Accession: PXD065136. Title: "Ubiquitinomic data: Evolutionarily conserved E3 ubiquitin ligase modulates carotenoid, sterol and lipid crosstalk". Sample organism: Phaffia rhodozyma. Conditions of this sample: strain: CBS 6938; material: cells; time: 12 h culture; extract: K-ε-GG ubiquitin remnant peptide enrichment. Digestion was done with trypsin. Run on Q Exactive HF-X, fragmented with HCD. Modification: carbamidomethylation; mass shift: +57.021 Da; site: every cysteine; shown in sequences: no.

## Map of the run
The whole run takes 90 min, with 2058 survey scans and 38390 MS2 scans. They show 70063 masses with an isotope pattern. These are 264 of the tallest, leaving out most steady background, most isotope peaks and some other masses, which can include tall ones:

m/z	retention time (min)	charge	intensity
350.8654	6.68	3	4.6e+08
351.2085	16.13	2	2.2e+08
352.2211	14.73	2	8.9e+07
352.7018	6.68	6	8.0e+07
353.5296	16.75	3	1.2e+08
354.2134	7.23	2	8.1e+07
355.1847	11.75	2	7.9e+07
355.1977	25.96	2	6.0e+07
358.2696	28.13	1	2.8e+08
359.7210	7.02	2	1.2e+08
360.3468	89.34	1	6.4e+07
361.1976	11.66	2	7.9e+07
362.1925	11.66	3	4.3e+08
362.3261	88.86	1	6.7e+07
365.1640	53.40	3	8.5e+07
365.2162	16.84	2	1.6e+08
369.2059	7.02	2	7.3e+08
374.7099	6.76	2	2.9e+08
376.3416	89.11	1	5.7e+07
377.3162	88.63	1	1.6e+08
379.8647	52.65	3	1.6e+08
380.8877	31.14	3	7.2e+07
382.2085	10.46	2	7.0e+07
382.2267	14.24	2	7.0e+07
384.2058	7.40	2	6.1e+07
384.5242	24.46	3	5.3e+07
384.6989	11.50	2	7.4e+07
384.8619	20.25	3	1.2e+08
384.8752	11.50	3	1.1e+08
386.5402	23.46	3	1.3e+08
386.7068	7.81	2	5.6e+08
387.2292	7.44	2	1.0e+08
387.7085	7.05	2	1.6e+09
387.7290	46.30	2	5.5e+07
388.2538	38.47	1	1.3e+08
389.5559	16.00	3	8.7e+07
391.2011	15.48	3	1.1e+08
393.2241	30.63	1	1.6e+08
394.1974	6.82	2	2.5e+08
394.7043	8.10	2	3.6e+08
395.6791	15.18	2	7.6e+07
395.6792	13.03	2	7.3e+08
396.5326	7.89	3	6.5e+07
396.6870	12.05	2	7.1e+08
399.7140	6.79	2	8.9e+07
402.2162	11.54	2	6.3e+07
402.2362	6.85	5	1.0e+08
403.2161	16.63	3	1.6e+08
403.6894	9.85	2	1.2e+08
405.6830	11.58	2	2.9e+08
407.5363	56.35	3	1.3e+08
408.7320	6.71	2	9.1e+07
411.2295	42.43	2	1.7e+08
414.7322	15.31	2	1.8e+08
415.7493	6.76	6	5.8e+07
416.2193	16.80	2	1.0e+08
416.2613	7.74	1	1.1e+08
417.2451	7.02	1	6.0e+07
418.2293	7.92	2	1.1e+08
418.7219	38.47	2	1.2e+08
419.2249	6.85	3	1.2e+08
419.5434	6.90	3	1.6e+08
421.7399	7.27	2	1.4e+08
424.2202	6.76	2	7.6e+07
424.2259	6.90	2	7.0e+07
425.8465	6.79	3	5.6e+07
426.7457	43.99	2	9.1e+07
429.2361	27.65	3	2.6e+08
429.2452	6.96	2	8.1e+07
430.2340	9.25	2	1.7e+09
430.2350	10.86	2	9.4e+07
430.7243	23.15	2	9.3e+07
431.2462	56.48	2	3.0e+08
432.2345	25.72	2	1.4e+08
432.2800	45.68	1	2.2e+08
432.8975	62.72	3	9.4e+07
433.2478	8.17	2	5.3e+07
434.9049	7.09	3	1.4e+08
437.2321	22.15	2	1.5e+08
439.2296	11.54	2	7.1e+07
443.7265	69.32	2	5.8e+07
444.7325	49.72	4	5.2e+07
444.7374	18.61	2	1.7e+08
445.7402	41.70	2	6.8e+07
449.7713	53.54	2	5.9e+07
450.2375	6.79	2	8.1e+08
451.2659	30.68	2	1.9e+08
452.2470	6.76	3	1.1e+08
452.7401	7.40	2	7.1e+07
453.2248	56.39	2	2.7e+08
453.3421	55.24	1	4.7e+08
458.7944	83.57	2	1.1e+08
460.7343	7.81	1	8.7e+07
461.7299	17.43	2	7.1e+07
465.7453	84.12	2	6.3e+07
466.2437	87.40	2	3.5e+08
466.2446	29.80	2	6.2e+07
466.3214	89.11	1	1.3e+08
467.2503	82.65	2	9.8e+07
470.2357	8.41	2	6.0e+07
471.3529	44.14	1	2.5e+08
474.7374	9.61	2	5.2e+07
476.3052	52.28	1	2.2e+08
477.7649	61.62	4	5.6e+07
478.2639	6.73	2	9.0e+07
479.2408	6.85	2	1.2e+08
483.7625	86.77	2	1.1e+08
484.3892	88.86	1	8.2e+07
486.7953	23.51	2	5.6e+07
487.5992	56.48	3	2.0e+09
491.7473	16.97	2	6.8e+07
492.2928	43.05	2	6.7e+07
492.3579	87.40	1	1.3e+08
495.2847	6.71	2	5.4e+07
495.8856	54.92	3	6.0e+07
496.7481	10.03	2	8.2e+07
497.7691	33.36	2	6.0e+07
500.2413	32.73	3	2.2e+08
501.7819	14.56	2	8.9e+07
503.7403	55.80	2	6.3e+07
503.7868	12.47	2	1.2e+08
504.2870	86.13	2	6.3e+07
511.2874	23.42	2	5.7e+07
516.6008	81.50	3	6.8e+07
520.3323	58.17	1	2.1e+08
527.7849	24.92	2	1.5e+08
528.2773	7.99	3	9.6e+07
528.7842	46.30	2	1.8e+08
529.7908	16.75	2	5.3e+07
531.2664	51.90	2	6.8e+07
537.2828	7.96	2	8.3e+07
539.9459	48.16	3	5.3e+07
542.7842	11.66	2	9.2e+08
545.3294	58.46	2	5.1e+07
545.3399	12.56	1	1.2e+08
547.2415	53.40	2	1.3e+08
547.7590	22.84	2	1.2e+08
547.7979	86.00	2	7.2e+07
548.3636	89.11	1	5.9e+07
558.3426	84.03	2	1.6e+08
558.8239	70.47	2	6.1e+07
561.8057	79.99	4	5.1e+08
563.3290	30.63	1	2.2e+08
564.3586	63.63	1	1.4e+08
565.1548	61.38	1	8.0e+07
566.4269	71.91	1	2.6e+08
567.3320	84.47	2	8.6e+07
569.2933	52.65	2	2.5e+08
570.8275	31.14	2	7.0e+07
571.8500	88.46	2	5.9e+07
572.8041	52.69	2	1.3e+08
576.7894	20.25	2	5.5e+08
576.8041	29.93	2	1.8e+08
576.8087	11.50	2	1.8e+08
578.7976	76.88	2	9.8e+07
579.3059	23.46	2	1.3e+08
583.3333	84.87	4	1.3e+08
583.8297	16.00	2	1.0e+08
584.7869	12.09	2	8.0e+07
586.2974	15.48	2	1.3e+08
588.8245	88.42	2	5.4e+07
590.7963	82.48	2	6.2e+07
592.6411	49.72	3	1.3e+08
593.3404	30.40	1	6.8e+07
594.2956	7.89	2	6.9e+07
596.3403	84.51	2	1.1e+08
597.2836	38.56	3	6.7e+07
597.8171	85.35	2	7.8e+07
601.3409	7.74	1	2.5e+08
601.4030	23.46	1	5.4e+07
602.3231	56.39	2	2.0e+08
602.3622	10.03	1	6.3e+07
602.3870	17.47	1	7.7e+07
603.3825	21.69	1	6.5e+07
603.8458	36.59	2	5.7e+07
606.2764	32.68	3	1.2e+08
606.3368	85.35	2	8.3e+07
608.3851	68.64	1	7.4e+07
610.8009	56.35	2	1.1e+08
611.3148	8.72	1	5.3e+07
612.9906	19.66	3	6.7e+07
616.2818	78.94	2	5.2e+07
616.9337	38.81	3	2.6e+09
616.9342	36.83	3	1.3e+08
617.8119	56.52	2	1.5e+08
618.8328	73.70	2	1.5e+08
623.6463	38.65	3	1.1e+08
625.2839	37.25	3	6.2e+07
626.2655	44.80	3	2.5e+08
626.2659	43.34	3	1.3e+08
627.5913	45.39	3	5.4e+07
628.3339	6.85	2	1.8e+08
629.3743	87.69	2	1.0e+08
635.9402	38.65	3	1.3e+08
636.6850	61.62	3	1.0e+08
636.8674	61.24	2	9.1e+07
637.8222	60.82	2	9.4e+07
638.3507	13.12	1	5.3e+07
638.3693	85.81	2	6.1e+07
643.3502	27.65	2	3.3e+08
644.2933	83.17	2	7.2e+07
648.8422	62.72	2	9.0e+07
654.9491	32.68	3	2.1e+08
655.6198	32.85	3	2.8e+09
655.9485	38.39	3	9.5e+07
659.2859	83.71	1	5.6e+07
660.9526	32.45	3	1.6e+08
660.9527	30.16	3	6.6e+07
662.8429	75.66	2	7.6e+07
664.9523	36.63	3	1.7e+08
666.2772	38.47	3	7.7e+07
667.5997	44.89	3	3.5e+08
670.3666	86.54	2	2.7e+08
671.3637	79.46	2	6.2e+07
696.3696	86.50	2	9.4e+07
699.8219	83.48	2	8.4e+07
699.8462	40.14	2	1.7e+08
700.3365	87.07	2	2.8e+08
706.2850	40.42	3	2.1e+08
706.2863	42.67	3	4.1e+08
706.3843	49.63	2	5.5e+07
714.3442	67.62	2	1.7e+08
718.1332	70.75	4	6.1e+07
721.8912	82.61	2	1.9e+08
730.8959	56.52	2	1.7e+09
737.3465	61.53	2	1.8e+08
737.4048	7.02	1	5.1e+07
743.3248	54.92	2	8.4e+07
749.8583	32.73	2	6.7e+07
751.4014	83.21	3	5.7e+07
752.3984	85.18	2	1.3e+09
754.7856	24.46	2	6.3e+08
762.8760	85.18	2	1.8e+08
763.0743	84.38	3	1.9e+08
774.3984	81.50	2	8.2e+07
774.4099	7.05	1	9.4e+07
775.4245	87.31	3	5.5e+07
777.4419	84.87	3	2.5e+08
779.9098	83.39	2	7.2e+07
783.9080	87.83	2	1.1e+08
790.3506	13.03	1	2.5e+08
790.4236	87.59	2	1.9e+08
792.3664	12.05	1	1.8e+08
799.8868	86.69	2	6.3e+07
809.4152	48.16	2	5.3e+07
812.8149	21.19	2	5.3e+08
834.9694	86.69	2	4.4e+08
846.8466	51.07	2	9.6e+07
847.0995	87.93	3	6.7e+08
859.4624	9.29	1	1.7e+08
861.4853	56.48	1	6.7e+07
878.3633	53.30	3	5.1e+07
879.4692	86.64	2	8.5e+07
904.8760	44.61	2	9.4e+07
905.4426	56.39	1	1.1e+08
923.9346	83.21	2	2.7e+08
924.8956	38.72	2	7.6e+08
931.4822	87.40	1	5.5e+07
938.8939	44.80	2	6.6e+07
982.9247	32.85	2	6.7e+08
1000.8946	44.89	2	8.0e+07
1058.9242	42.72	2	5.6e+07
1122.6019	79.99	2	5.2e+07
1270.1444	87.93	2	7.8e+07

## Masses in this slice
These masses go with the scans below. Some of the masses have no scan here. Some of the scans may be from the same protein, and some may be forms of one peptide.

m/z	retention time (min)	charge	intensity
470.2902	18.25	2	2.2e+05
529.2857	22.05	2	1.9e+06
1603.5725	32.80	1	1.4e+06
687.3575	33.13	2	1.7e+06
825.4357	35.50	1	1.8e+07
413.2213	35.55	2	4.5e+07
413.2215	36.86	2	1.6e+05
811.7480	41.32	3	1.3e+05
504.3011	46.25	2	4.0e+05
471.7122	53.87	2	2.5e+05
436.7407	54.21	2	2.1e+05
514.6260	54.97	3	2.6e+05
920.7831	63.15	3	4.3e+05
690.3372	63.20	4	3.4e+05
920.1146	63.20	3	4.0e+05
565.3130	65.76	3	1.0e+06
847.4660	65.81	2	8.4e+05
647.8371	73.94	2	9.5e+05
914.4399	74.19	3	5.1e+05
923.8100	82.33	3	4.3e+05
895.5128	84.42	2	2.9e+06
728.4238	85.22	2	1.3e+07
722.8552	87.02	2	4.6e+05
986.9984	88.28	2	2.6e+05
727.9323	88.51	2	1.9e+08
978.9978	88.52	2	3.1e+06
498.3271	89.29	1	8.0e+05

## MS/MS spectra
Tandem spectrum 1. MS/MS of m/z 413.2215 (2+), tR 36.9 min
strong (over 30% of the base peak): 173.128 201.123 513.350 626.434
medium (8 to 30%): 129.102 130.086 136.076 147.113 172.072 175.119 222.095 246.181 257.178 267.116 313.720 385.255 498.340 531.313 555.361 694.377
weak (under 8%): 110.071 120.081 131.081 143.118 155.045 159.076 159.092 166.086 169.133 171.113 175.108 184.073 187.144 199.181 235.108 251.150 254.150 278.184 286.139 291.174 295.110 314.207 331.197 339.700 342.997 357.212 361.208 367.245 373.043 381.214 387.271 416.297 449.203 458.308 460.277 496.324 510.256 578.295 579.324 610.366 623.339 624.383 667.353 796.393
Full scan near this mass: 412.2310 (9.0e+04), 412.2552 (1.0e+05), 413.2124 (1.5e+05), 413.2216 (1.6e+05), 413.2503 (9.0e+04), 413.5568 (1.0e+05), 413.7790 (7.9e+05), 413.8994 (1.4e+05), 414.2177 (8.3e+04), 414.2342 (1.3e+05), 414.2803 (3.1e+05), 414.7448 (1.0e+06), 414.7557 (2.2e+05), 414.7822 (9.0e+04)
Fragment annotation:
y_1	147.113
y_3	381.214
y_4	510.256
y_5	623.339
y_1-18	129.102
y_1-17	130.086
a_2	175.108
imm. F	120.081
Putative IDs:
* TTLESFK | 0.90
Probable second peptide in the scan: MYAVDVK, 2+, precursor 413.21. Ions: y_2 246.181, b_2 295.110, y_3 361.208, y_4 460.277, y_5 531.313, y_6 694.377

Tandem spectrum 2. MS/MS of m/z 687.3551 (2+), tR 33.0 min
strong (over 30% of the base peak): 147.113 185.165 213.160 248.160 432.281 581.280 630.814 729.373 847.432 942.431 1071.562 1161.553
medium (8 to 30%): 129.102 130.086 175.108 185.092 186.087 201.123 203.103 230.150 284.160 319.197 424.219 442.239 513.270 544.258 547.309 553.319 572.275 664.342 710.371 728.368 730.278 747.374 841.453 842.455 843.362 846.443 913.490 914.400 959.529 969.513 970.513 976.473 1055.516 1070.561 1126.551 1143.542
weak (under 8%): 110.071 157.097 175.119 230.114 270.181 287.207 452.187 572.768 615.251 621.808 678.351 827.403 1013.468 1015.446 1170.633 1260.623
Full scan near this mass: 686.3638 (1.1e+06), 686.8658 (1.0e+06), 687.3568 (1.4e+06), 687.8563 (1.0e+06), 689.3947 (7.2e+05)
Fragment annotation:
y_1	147.113
y_2	248.160
y_3	319.197
y_4	432.281
y_5	547.309
y_6	710.371
y_7	847.432
y_7^2+	424.219
y_8	976.473
y_10	1161.553
y_10^2+	581.280
y_11	1260.623
y_11^2+	630.814
b_2	213.160
b_3	270.181
b_6	664.342
b_7	827.403
b_8	942.431
b_9	1055.516
b_10	1126.551
y_1-18	129.102
y_1-17	130.086
y_2-18	230.150
y_9-17^2+	544.258
y_10-18	1143.542
y_10-18^2+	572.275
y_10-17^2+	572.768
y_11-18^2+	621.808
a_2	185.165
parent-18^2+	678.351
internal VG	157.097
internal GQ	186.087
internal GQEH	452.187
imm. H	110.071
Putative IDs:
* IVGQEHYDIATK | 0.99

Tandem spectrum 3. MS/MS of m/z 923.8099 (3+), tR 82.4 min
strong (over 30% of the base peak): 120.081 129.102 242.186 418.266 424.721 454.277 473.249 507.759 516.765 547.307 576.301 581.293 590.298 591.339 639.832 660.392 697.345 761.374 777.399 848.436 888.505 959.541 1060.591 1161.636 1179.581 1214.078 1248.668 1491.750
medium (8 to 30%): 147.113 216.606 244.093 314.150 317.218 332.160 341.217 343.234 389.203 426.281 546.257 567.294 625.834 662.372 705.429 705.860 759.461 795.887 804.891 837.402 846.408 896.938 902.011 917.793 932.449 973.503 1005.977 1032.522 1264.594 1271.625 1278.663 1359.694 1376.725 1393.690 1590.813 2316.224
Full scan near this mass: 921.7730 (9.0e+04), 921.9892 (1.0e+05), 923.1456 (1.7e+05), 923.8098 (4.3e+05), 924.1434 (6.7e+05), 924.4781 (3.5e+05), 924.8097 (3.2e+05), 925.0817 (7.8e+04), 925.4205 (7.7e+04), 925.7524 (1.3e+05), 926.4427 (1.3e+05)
Fragment annotation:
y_1	147.113
y_3	317.218
y_4	418.266
y_5	547.307
y_6	660.392
y_7	759.461
y_8	888.505
y_9	959.541
y_10	1060.591
y_11	1161.636
y_12	1248.668
y_13	1376.725
y_14	1491.750
y_15	1590.813
b_4	454.277
b_5	591.339
b_6	662.372
b_7	777.399
b_7^2+	389.203
b_8	848.436
b_8^2+	424.721
b_9^2+	473.249
b_10	1032.522
b_10^2+	516.765
b_11	1179.581
b_11^2+	590.298
b_12	1278.663
b_12^2+	639.832
b_13	1393.690
b_13^2+	697.345
b_14^2+	761.374
b_15^2+	804.891
b_19^2+	1005.977
y_1-18	129.102
y_2-18	242.186
y_13-17	1359.694
b_10-18^2+	507.759
b_11-18^2+	581.293
b_15-18^2+	795.887
b_16-18^2+	846.408
b_17-18^2+	896.938
b_18-18^2+	932.449
a_4	426.281
internal DQ	244.093
internal PSF-18	314.150
internal PSF	332.160
internal PSFVD	546.257
imm. F	120.081
Putative IDs:
* RSPIHADAPSFVDQSTTAEVLETGIK | 0.99

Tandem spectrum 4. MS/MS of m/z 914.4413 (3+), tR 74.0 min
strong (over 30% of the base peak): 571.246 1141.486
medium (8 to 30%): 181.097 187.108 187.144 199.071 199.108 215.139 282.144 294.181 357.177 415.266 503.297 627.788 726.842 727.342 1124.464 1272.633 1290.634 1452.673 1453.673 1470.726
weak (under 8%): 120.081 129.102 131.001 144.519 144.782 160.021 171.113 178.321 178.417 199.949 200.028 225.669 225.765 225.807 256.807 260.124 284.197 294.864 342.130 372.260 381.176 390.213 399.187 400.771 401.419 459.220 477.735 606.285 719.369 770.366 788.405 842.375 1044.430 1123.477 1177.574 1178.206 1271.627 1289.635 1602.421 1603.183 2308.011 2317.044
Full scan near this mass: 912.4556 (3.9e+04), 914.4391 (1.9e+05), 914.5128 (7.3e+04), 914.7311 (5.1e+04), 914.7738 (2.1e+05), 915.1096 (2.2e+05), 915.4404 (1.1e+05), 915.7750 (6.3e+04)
Fragment annotation:
y_6	727.342
y_7	842.375
y_9	1044.430
y_10	1141.486
y_10^2+	571.246
y_11^2+	627.788
y_13	1452.673
y_13^2+	726.842
b_4	399.187
b_6	770.366
b_7^2+	459.220
b_11	1289.635
y_1-18	129.102
y_10-18	1123.477
y_10-17	1124.464
b_4-18	381.176
b_11-18	1271.627
internal TP-28	171.113
internal TP-18	181.097
internal VS	187.108
internal TI-28	187.144
internal TP	199.108
internal TI	215.139
internal SAT	260.124
internal SATP	357.177
internal K[+114.0429]F	390.213
internal K[+114.0429]FI	503.297
internal SEK[+114.0429]F	606.285
imm. F	120.081
b_11 isotope	1290.634
y_13 isotope	1453.673
Putative IDs:
* [-17.0265]-QTVSEK[+114.0429]FISATPTIPSDDNNTHNK | 0.90

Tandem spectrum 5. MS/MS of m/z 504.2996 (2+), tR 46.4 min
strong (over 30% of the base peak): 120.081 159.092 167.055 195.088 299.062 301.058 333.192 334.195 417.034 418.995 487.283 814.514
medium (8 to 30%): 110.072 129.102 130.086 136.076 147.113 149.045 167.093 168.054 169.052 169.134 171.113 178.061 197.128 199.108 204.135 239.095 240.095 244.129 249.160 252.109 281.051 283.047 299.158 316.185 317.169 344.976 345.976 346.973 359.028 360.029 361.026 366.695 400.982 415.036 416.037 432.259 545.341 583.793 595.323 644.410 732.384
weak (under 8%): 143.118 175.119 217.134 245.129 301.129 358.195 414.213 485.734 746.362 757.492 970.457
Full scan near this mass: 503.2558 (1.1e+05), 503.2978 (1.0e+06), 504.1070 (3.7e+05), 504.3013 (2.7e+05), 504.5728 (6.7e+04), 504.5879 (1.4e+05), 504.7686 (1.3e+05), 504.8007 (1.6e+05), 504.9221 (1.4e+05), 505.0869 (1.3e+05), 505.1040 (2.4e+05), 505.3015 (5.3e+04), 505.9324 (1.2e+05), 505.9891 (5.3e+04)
Fragment annotation: no assignments
Putative IDs: unassigned

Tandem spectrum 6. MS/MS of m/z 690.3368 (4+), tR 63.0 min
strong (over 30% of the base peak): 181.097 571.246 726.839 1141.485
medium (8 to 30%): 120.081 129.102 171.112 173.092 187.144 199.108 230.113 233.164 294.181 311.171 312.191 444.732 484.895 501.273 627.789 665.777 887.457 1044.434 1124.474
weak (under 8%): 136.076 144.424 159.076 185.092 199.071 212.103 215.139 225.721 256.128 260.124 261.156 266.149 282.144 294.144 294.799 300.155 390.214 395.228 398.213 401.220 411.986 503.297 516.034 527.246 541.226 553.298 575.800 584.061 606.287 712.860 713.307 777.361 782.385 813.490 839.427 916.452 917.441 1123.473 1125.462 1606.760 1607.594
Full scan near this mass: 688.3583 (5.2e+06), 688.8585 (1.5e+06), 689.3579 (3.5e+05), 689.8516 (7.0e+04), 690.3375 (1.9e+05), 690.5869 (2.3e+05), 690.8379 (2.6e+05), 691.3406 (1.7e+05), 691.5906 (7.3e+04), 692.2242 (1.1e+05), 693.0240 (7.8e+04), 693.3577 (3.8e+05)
Relative to scan 4, this peptide measures about 17.02 Da heavier. Shared peaks include that scan's y_9, y_10, y_10^2+, y_11^2+ and y_13^2+.
Fragment annotation:
y_2	261.156
y_3	398.213
y_9	1044.434
y_10	1141.485
y_10^2+	571.246
y_11^2+	627.789
y_13^2+	726.839
y_13^3+	484.895
y_14^2+	777.361
b_2	230.113
y_1-18	129.102
y_10-18	1123.473
b_2-18	212.103
b_3-18	311.171
b_5-18	527.246
b_7-18	916.452
b_7-17	917.441
internal SA	159.076
internal TP-28	171.112
internal AT	173.092
internal TP-18	181.097
internal PS	185.092
internal TI-28	187.144
internal TP	199.108
internal TI	215.139
internal SAT	260.124
internal TPT-18	282.144
internal PTI-18	294.181
internal TPT	300.155
internal PTI	312.191
internal K[+114.0429]F	390.214
internal K[+114.0429]FI	503.297
internal SEK[+114.0429]F	606.287
imm. F	120.081
y_10-18 isotope	1124.474
Putative IDs:
* QTVSEK[+114.0429]FISATPTIPSDDNNTHNK | 0.90

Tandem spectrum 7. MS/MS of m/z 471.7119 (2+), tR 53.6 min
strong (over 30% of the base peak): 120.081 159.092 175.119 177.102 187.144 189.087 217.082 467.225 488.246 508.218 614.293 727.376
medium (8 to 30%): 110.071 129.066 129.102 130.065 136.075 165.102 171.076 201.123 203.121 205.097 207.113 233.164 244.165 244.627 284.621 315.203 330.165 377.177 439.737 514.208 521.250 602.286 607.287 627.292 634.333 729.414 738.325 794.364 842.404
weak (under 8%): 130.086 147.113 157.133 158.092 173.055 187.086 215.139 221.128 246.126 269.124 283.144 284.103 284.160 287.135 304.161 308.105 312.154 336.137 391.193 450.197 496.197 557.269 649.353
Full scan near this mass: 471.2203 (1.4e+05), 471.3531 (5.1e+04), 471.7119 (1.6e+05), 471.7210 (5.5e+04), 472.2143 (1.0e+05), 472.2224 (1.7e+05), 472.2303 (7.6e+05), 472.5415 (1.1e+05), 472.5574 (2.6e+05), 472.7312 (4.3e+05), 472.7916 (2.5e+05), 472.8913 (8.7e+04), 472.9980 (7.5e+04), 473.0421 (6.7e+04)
Fragment annotation:
y_1	175.119
y_3	377.177
y_4	508.218
y_5	607.287
y_6	738.325
b_2	205.097
b_3	336.137
y_1-17	158.092
b_2-18	187.086
a_2	177.102
imm. F	120.081
Putative IDs:
* GFMVMSDR | 0.99
Probable second peptide in the scan: TDLFYER, 2+, precursor 472.23. Ions: b_2 217.082, y_2 304.161, b_3 330.165, y_3 467.225, y_4 614.293, y_5 727.376, y_6 842.404

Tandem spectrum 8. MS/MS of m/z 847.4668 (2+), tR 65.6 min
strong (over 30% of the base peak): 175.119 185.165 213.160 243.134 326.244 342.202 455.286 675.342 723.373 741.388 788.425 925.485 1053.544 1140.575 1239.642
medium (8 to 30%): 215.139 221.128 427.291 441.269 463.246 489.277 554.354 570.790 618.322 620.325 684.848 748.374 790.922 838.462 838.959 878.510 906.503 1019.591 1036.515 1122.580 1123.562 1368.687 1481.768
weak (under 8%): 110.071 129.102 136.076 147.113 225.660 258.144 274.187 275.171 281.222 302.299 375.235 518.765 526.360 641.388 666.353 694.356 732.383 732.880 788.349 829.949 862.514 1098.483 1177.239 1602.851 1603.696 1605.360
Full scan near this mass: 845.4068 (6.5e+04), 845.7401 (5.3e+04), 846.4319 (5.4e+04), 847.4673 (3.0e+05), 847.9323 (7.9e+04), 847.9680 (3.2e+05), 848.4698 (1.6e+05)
Fragment annotation:
y_1	175.119
y_2	274.187
y_3	375.235
y_4	489.277
y_5	618.322
y_6	675.342
y_7	788.425
y_8	925.485
y_8^2+	463.246
y_9	1053.544
y_10	1140.575
y_10^2+	570.790
y_11	1239.642
y_11^2+	620.325
y_12	1368.687
y_12^2+	684.848
y_13	1481.768
y_13^2+	741.388
y_14^2+	790.922
b_2	213.160
b_3	326.244
b_4	455.286
b_5	554.354
b_6	641.388
b_8	906.503
b_9	1019.591
y_9-17	1036.515
y_9-17^2+	518.765
y_13-18^2+	732.383
y_13-17^2+	732.880
a_2	185.165
a_4	427.291
a_5	526.360
a_8	878.510
parent-18^2+	838.462
parent-17^2+	838.959
internal LE-28	215.139
internal LE	243.134
internal VLE	342.202
internal VLEV	441.269
imm. H	110.071
Putative IDs:
* LVLEVSQHLGENTVR | 0.99

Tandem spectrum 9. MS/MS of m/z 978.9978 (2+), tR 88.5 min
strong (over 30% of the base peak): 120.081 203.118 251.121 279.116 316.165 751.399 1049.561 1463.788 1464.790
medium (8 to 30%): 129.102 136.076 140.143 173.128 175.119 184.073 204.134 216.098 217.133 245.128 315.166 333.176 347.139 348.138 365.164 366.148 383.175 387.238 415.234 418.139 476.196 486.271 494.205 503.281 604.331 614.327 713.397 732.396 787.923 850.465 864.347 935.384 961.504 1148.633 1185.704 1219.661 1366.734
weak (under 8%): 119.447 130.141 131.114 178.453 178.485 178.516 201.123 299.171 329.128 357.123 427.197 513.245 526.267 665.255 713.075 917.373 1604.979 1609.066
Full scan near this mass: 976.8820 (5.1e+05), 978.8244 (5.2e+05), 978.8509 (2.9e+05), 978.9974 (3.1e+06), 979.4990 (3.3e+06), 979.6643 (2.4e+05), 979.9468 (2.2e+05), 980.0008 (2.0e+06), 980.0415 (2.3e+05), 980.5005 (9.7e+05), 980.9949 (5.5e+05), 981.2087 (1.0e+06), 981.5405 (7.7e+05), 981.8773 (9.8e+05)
Fragment annotation:
y_2	204.134
y_3	333.176
y_5	503.281
y_6	604.331
y_7	751.399
y_8	850.465
y_10	1049.561
y_11	1148.633
y_12	1219.661
y_13	1366.734
y_14	1463.788
y_14^2+	732.396
b_2	279.116
b_3	366.148
b_4	494.205
y_1-18	129.102
y_3-18	315.166
y_9-17	961.504
b_3-18	348.138
b_4-18	476.196
a_2	251.121
internal SQ	216.098
internal PF-28	217.133
internal PF	245.128
internal VAQ	299.171
internal PFA	316.165
internal MSQ-18	329.128
internal MSQ	347.139
internal PFAV	415.234
internal PFAVA	486.271
internal PFAVAQ	614.327
imm. F	120.081
Putative IDs:
* FMSQPFAVAQVFTGIEGK | 0.99

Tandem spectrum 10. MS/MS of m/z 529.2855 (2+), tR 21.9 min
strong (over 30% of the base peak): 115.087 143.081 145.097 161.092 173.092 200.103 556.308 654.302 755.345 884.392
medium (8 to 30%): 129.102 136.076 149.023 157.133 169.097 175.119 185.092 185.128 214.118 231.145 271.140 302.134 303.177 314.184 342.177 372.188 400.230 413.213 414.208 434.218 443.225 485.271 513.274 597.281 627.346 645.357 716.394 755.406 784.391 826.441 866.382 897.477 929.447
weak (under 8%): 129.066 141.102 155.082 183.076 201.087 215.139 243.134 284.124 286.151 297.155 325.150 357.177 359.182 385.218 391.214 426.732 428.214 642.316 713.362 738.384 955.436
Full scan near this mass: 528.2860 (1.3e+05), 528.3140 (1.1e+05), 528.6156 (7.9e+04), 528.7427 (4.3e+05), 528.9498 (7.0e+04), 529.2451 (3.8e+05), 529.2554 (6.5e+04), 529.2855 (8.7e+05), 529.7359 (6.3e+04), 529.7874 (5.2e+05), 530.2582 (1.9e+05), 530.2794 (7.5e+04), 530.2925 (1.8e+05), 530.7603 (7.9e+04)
Fragment annotation:
y_2	161.092
y_5	645.357
y_6	716.394
b_2	143.081
b_3	214.118
b_4	342.177
b_5	413.213
b_7	784.391
b_8	897.477
y_5-18	627.346
y_7-18	826.441
b_4-17	325.150
a_2	115.087
a_4	314.184
a_5	385.218
internal AAQ	271.140
internal AK[+114.0429]E	443.225
internal K[+114.0429]EL	485.271
internal AQAK[+114.0429]	513.274
internal AK[+114.0429]EL	556.308
Putative IDs:
* AAAQAK[+114.0429]ELAA | 0.99
Probable second peptide in the scan: TAETGYMQR, 2+, precursor 528.74. Ions: b_2 173.092, y_1 175.119, b_3 302.134, y_2 303.177, y_3 434.218, y_4 597.281, y_5 654.302, y_6 755.345, y_7 884.392, y_8 955.436

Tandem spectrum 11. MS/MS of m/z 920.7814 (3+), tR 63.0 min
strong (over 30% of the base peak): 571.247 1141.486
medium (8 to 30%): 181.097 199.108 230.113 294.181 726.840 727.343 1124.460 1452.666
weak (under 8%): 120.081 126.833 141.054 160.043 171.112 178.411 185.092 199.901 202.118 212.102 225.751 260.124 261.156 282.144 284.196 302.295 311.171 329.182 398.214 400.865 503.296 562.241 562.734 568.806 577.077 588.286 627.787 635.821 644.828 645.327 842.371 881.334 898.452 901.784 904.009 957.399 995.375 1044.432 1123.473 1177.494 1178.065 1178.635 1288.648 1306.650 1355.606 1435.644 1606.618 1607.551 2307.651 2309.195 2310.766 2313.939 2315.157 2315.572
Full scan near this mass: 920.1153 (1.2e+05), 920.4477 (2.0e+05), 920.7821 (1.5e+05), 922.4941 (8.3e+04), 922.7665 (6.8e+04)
Fragment annotation:
y_2	261.156
y_3	398.214
y_6	727.343
y_7	842.371
y_8	957.399
y_9	1044.432
y_10	1141.486
y_10^2+	571.247
y_11^2+	627.787
y_12	1355.606
y_13	1452.666
y_13^2+	726.840
b_2	230.113
b_3	329.182
b_11	1306.650
y_10-18	1123.473
y_10-17	1124.460
y_10-18^2+	562.241
y_10-17^2+	562.734
y_13-17	1435.644
b_2-18	212.102
b_3-18	311.171
b_11-18	1288.648
b_11-18^2+	644.828
b_11-17^2+	645.327
a_2	202.118
internal TP-28	171.112
internal TP-18	181.097
internal PS	185.092
internal TP	199.108
internal SAT	260.124
internal K[+114.0429]FI	503.296
imm. F	120.081
Putative IDs:
* QTVSEK[+114.0429]FISATPTIPSDDNNTHNK selected as M+2 | 0.99

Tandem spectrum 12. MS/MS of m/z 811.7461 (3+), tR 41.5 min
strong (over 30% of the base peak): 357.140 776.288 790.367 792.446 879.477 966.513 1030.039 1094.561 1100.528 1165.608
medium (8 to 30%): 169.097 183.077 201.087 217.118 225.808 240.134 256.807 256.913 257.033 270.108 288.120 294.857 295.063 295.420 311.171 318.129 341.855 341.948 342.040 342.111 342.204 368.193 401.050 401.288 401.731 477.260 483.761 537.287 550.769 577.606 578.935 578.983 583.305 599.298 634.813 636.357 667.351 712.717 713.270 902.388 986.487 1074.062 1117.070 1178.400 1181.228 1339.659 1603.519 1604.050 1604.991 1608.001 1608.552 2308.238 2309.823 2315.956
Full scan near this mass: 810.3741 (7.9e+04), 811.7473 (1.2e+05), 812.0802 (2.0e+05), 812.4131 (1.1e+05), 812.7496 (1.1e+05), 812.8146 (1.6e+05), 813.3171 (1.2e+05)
Fragment annotation: no assignments
Putative IDs: unidentified

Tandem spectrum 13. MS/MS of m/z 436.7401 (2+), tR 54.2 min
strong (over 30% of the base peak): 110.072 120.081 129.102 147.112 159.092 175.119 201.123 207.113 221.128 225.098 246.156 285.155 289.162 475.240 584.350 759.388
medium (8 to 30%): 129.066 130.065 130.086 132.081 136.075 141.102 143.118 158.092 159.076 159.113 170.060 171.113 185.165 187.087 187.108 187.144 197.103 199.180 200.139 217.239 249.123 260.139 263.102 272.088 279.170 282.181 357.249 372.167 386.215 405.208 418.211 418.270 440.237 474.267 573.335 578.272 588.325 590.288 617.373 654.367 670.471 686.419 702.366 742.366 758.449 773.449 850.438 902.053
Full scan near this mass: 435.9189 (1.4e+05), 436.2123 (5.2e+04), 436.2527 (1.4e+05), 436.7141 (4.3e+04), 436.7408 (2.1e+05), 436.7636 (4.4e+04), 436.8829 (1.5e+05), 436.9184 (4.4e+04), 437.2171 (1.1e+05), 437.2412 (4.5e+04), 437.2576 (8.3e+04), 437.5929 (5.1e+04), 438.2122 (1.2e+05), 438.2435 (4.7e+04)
Fragment annotation:
y_1	175.119
y_3	289.162
y_4	475.240
y_5	588.325
y_6	702.366
y_7	759.388
b_2	171.113
b_3	285.155
y_1-17	158.092
y_7-17	742.366
a_2	143.118
imm. W	159.092
Putative IDs:
* LGNIWGGR | 0.99

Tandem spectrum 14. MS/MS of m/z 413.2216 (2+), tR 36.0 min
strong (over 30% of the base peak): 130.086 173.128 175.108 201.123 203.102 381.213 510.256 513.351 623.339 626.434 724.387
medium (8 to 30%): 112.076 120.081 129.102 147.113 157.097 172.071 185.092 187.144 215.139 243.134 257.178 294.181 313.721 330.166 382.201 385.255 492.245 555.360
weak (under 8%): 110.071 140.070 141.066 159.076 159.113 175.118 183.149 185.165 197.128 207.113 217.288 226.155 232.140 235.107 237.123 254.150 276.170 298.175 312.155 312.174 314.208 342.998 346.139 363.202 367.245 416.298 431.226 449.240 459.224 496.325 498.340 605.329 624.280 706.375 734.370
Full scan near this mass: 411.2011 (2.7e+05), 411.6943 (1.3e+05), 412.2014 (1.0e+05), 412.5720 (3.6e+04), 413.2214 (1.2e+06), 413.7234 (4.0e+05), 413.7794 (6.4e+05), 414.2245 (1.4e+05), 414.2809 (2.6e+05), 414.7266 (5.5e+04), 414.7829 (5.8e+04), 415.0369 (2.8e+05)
The same precursor as scan 1. The peaks in common include that scan's y_1, y_3, y_4 and y_5.
Fragment annotation:
y_1	147.113
y_2	294.181
y_3	381.213
y_4	510.256
y_5	623.339
y_5^2+	312.174
y_6	724.387
b_2	203.102
y_1-18	129.102
y_1-17	130.086
y_2-18	276.170
y_3-18	363.202
y_4-18	492.245
y_5-18	605.329
y_6-18	706.375
b_2-18	185.092
b_3-18	298.175
a_2	175.108
internal TL-28	187.144
internal TL-18	197.128
internal SF-28	207.113
internal TL	215.139
internal SF	235.107
internal LE	243.134
internal LES-18	312.155
internal LES	330.166
imm. F	120.081
Putative IDs:
* TTLESFK | 0.99

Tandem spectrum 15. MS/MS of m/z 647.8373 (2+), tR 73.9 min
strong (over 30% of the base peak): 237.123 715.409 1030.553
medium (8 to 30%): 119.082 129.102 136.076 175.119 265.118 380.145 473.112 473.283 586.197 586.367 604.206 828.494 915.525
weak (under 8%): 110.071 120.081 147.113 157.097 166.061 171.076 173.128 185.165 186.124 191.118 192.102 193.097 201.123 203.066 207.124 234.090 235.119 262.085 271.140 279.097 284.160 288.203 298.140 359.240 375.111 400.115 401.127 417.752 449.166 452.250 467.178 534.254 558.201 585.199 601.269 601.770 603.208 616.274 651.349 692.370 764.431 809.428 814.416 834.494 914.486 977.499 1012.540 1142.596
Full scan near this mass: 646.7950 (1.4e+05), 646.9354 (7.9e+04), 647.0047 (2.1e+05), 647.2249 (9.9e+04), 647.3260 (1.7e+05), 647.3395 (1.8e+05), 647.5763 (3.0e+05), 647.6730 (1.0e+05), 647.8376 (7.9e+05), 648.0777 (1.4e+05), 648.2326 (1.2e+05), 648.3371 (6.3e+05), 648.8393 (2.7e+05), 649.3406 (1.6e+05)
Fragment annotation:
y_1	175.119
y_2	288.203
y_3	359.240
y_4	473.283
y_5	586.367
y_6	715.409
y_7	828.494
y_8	915.525
y_9	1030.553
b_2	265.118
b_3	380.145
b_4	467.178
y_9-18	1012.540
b_4-18	449.166
a_2	237.123
internal SI-28	173.128
internal SI	201.123
internal DS	203.066
internal YD	279.097
imm. Y	136.076
Putative IDs:
* TYDSIELNALR | 0.99

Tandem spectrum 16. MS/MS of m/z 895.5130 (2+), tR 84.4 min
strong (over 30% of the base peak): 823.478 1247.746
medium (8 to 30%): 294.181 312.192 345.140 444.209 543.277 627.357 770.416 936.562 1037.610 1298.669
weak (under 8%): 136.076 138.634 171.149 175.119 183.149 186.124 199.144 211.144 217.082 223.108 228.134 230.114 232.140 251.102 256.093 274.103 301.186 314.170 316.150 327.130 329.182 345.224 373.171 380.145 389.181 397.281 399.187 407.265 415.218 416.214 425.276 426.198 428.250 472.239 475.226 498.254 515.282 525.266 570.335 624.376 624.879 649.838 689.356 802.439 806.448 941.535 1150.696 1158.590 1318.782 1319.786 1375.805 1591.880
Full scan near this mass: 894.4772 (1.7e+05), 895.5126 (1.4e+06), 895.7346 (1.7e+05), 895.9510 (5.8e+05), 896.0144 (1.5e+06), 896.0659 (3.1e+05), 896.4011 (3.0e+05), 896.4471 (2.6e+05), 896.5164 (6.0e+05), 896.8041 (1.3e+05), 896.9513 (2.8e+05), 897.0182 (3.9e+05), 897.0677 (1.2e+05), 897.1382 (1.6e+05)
Fragment annotation:
y_1	175.119
y_2	232.140
y_3	345.224
y_6	570.335
y_7	627.357
y_9	823.478
y_10	936.562
y_11	1037.610
y_12	1150.696
y_13	1247.746
y_13^2+	624.376
y_14	1318.782
y_15	1375.805
y_17	1591.880
b_2	199.144
b_3	314.170
b_4	415.218
b_5	472.239
b_6	543.277
y_9-17	806.448
b_6-18	525.266
a_2	171.149
a_6	515.282
internal PI-28	183.149
internal PI	211.144
internal DT	217.082
internal TGA	230.114
internal DTG-18	256.093
internal DTG	274.103
internal PIT-18	294.181
internal PIT	312.192
internal VDT	316.150
internal DTGA	345.140
internal VDTG	373.171
internal PITI	425.276
y_13^2+ isotope	624.879
y_14 isotope	1319.786
Putative IDs:
* VVDTGAPITIPVGPGALGR | 0.99

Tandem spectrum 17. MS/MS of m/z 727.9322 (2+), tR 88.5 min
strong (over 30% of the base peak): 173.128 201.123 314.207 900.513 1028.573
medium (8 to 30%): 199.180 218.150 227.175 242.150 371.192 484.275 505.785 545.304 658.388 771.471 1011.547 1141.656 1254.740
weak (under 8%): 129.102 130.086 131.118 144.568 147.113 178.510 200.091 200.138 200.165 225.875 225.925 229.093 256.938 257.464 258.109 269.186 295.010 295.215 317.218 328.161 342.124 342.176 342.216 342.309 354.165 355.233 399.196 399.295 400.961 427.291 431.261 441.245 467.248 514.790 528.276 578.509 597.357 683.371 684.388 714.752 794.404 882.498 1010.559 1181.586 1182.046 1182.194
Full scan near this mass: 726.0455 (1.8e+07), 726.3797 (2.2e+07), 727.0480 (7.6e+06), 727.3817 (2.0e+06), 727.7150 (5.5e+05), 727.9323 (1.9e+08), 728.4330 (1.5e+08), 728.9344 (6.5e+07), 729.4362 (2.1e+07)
Fragment annotation:
y_1	147.113
y_2	218.150
y_3	317.218
y_4	431.261
y_5	545.304
y_6	658.388
y_7	771.471
y_8	900.513
y_9	1028.573
y_9^2+	514.790
y_10	1141.656
y_11	1254.740
b_2	201.123
b_3	314.207
b_4	427.291
b_6	684.388
y_1-18	129.102
y_1-17	130.086
y_2-18	200.138
y_5-17	528.276
y_8-18	882.498
y_9-18	1010.559
y_9-17	1011.547
y_9-18^2+	505.785
a_2	173.128
a_4	399.295
internal LI-28	199.180
internal LI	227.175
internal NN	229.093
internal IQ	242.150
internal QE	258.109
internal NNV	328.161
internal INN	342.176
internal LIQ	355.233
internal IQE	371.192
internal NNVA	399.196
internal INNV	441.245
internal LIQE	484.275
Putative IDs:
* TVLIQELINNVAK | 0.99

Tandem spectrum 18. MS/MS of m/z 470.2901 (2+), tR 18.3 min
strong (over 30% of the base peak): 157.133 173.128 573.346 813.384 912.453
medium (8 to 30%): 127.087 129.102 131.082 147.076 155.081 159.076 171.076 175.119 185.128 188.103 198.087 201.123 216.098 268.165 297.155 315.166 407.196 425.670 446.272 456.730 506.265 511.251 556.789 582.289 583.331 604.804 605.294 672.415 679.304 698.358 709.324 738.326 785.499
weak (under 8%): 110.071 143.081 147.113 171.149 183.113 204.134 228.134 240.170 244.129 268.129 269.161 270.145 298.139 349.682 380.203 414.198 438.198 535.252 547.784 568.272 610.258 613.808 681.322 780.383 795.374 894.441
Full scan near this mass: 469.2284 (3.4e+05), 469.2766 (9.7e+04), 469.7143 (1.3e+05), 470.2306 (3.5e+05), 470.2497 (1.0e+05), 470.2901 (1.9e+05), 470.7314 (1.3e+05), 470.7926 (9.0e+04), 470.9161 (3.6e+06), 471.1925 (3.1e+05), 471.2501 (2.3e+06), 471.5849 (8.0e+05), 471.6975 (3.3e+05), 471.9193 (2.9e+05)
Fragment annotation:
y_1	175.119
y_4	573.346
y_5	672.415
y_6	785.499
b_2	155.081
b_3	268.165
a_2	127.087
a_3	240.170
Putative IDs:
* GPIVGVK[+114.0429]R | 0.99

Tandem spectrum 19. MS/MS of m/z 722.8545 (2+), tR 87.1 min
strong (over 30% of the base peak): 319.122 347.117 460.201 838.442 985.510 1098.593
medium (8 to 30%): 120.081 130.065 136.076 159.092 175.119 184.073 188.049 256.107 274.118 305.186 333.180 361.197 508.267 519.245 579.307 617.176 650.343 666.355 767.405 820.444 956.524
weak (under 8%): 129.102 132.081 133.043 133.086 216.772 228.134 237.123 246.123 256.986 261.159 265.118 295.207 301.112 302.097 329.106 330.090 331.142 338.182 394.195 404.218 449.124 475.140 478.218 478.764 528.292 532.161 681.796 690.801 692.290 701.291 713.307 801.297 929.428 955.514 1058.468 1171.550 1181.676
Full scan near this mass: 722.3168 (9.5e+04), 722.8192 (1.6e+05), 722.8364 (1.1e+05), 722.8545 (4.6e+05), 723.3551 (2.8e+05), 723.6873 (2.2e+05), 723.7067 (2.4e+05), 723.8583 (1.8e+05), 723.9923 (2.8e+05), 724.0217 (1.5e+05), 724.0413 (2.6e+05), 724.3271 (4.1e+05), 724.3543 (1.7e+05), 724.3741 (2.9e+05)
Fragment annotation:
y_1	175.119
y_2	338.182
y_5	666.355
y_6	767.405
y_7	838.442
y_8	985.510
y_9	1098.593
b_2	347.117
b_3	460.201
b_2-18	329.106
a_1	133.043
a_2	319.122
internal NL	228.134
internal LF	261.159
imm. F	120.081
imm. Y	136.076
imm. W	159.092
Putative IDs:
* CWLFATTNLYR | 0.99

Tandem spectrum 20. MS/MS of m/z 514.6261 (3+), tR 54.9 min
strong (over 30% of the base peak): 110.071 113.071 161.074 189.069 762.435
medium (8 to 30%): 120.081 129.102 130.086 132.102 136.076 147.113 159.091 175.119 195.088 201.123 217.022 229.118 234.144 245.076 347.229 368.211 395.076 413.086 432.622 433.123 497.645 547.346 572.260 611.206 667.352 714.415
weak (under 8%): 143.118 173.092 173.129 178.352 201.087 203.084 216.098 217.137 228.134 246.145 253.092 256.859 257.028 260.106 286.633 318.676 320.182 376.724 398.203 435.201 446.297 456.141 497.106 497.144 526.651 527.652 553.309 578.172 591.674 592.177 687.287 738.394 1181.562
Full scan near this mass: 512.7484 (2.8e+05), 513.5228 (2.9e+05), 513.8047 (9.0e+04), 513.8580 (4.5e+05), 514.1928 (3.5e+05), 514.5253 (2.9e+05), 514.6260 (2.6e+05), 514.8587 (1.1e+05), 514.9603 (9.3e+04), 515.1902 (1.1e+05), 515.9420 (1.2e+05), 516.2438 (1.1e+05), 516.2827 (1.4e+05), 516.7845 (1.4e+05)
Fragment annotation:
y_1	147.113
y_2	234.144
y_3	347.229
y_4	446.297
y_5	547.346
y_7	762.435
y_12^2+	714.415
b_5	667.352
y_1-18	129.102
y_1-17	130.086
Putative IDs:
* NPK[+114.0429]NVLSQTVLSK | 0.90

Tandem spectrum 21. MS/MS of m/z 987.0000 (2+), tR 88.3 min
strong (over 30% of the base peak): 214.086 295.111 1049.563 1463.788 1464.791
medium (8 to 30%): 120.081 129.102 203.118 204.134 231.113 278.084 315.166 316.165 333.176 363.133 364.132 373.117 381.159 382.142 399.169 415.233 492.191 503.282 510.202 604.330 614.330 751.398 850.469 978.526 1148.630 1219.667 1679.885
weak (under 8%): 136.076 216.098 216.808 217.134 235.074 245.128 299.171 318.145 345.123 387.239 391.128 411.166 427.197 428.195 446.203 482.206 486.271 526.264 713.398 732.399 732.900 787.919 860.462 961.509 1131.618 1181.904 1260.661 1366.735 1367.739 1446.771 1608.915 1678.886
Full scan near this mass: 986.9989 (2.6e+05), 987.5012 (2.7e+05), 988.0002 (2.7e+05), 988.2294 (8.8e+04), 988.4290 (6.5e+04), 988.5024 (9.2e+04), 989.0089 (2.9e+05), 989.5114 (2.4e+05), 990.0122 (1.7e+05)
Compared with scan 9, the neutral mass is about 16.00 Da heavier. Shared peaks include that scan's y_7, y_8, y_10, y_11, y_12, y_13, y_14 and y_14^2+. Moved by the same mass: that scan's b_3 to 382.142, b_4 to 510.202.
Fragment annotation:
y_2	204.134
y_3	333.176
y_5	503.282
y_6	604.330
y_7	751.398
y_8	850.469
y_9	978.526
y_10	1049.563
y_11	1148.630
y_12	1219.667
y_13	1366.735
y_14	1463.788
y_14^2+	732.399
y_16	1678.886
b_2	295.111
b_3	382.142
b_4	510.202
y_1-18	129.102
y_3-18	315.166
y_14-17	1446.771
y_15-17^2+	787.919
b_2-64	231.113
b_3-64	318.145
b_3-18	364.132
b_4-64	446.203
b_4-18	492.191
a_4	482.206
internal SQ	216.098
internal PF-28	217.134
internal M[+15.9949]S	235.074
internal PF	245.128
internal VAQ	299.171
internal PFA	316.165
internal M[+15.9949]SQ-18	345.123
internal M[+15.9949]SQ	363.133
internal PFAV	415.233
internal PFAVA	486.271
internal PFAVAQ	614.330
imm. F	120.081
y_14^2+ isotope	732.900
y_13 isotope	1367.739
y_14 isotope	1464.791
Putative IDs:
* FM[+15.9949]SQPFAVAQVFTGIEGK | 0.99

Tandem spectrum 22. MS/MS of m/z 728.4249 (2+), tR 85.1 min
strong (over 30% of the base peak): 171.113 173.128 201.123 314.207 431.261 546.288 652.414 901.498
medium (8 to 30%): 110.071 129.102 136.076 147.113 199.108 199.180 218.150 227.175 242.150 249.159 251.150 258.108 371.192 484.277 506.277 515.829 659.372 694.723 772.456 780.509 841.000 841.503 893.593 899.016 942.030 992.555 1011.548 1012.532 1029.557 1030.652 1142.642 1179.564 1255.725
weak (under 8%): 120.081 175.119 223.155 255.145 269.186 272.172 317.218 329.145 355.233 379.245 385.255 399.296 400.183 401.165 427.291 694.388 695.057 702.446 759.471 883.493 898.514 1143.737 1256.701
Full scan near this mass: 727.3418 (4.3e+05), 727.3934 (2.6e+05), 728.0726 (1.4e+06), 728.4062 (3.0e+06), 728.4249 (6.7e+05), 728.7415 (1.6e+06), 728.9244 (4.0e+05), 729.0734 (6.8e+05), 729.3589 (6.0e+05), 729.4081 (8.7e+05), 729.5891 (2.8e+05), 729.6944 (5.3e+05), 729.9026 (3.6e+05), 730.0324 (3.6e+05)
Against scan 17, this peptide measures about 0.99 Da heavier. Recurring here: scan 17's b_2, b_3, b_4, y_1, y_2, y_3 and y_4. Moved by the same mass: that scan's y_5 to 546.288, y_6 to 659.372, y_7 to 772.456, y_8 to 901.498, y_9 to 1029.557.
Fragment annotation:
y_1	147.113
y_2	218.150
y_3	317.218
y_4	431.261
y_5	546.288
y_6	659.372
y_7	772.456
y_8	901.498
y_9	1029.557
y_10	1142.642
y_11	1255.725
b_2	201.123
b_3	314.207
b_4	427.291
y_1-18	129.102
y_8-18	883.493
y_9-18	1011.548
y_9-17	1012.532
y_9-18^2+	506.277
a_2	173.128
a_4	399.296
internal VA	171.113
internal LI-28	199.180
internal LI	227.175
internal IQ	242.150
internal QE	258.108
internal N[+0.9840]NV	329.145
internal LIQ	355.233
internal IQE	371.192
internal N[+0.9840]NVA	400.183
internal LIQE	484.277
Putative IDs:
* TVLIQELIN[+0.9840]NVAK | 0.95

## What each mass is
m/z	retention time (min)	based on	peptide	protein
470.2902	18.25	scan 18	GPIVGVK[+114.0429]R	ATP synthase subunit beta (A0A0F7ST58)
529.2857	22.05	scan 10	AAAQAK[+114.0429]ELAA	ATP synthase subunit beta (A0A0F7ST58)
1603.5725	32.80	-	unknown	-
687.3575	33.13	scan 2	IVGQEHYDIATK	ATP synthase subunit beta (A0A0F7ST58)
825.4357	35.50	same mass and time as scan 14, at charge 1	TTLESFK	ATP synthase subunit beta (A0A0F7ST58)
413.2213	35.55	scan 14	TTLESFK	ATP synthase subunit beta (A0A0F7ST58)
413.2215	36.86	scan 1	TTLESFK	ATP synthase subunit beta (A0A0F7ST58)
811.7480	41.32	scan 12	unknown	-
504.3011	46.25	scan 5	unknown	-
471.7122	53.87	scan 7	GFMVMSDR	Cysteine proteinase 1, mitochondrial (A0A0F7SLI2)
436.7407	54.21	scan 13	LGNIWGGR	Cysteine proteinase 1, mitochondrial (A0A0F7SLI2)
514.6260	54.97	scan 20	NPK[+114.0429]NVLSQTVLSK	Cysteine proteinase 1, mitochondrial (A0A0F7SLI2)
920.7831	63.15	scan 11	QTVSEK[+114.0429]FISATPTIPSDDNNTHNK selected as M+2	Cysteine proteinase 1, mitochondrial (A0A0F7SLI2)
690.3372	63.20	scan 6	QTVSEK[+114.0429]FISATPTIPSDDNNTHNK	Cysteine proteinase 1, mitochondrial (A0A0F7SLI2)
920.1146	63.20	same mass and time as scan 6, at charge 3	QTVSEK[+114.0429]FISATPTIPSDDNNTHNK	Cysteine proteinase 1, mitochondrial (A0A0F7SLI2)
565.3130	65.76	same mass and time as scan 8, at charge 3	LVLEVSQHLGENTVR	ATP synthase subunit beta (A0A0F7ST58)
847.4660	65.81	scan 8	LVLEVSQHLGENTVR	ATP synthase subunit beta (A0A0F7ST58)
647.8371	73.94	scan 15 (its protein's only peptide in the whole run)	TYDSIELNALR	Glutathione synthetase (A0A0F7SG89) (rests on one peptide)
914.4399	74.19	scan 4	[-17.0265]-QTVSEK[+114.0429]FISATPTIPSDDNNTHNK	Cysteine proteinase 1, mitochondrial (A0A0F7SLI2)
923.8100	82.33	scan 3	RSPIHADAPSFVDQSTTAEVLETGIK	ATP synthase subunit beta (A0A0F7ST58)
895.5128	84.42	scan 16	VVDTGAPITIPVGPGALGR	ATP synthase subunit beta (A0A0F7ST58)
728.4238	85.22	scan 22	TVLIQELIN[+0.9840]NVAK	ATP synthase subunit beta (A0A0F7ST58)
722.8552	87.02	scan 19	CWLFATTNLYR	Cysteine proteinase 1, mitochondrial (A0A0F7SLI2)
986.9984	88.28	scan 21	FM[+15.9949]SQPFAVAQVFTGIEGK	ATP synthase subunit beta (A0A0F7ST58)
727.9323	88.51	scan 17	TVLIQELINNVAK	ATP synthase subunit beta (A0A0F7ST58)
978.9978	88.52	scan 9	FMSQPFAVAQVFTGIEGK	ATP synthase subunit beta (A0A0F7ST58)
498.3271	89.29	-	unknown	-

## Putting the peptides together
- Scans 1, 2, 3, 8, 9, 10, 14, 16, 17, 18, 21 and 22: 9 peptides of ATP synthase subunit beta (A0A0F7ST58, Phaffia rhodozyma). These scans cover residues 106-120, 136-154, 167-199, 224-236, 422-433, 473-490, 496-502 and 530-539 of its 539 residues.
- Scans 4, 6, 7, 11, 13, 19 and 20: 5 peptides of Cysteine proteinase 1, mitochondrial (A0A0F7SLI2, Phaffia rhodozyma). These scans cover residues 14-37, 57-69, 109-119, 323-330 and 436-443 of its 484 residues.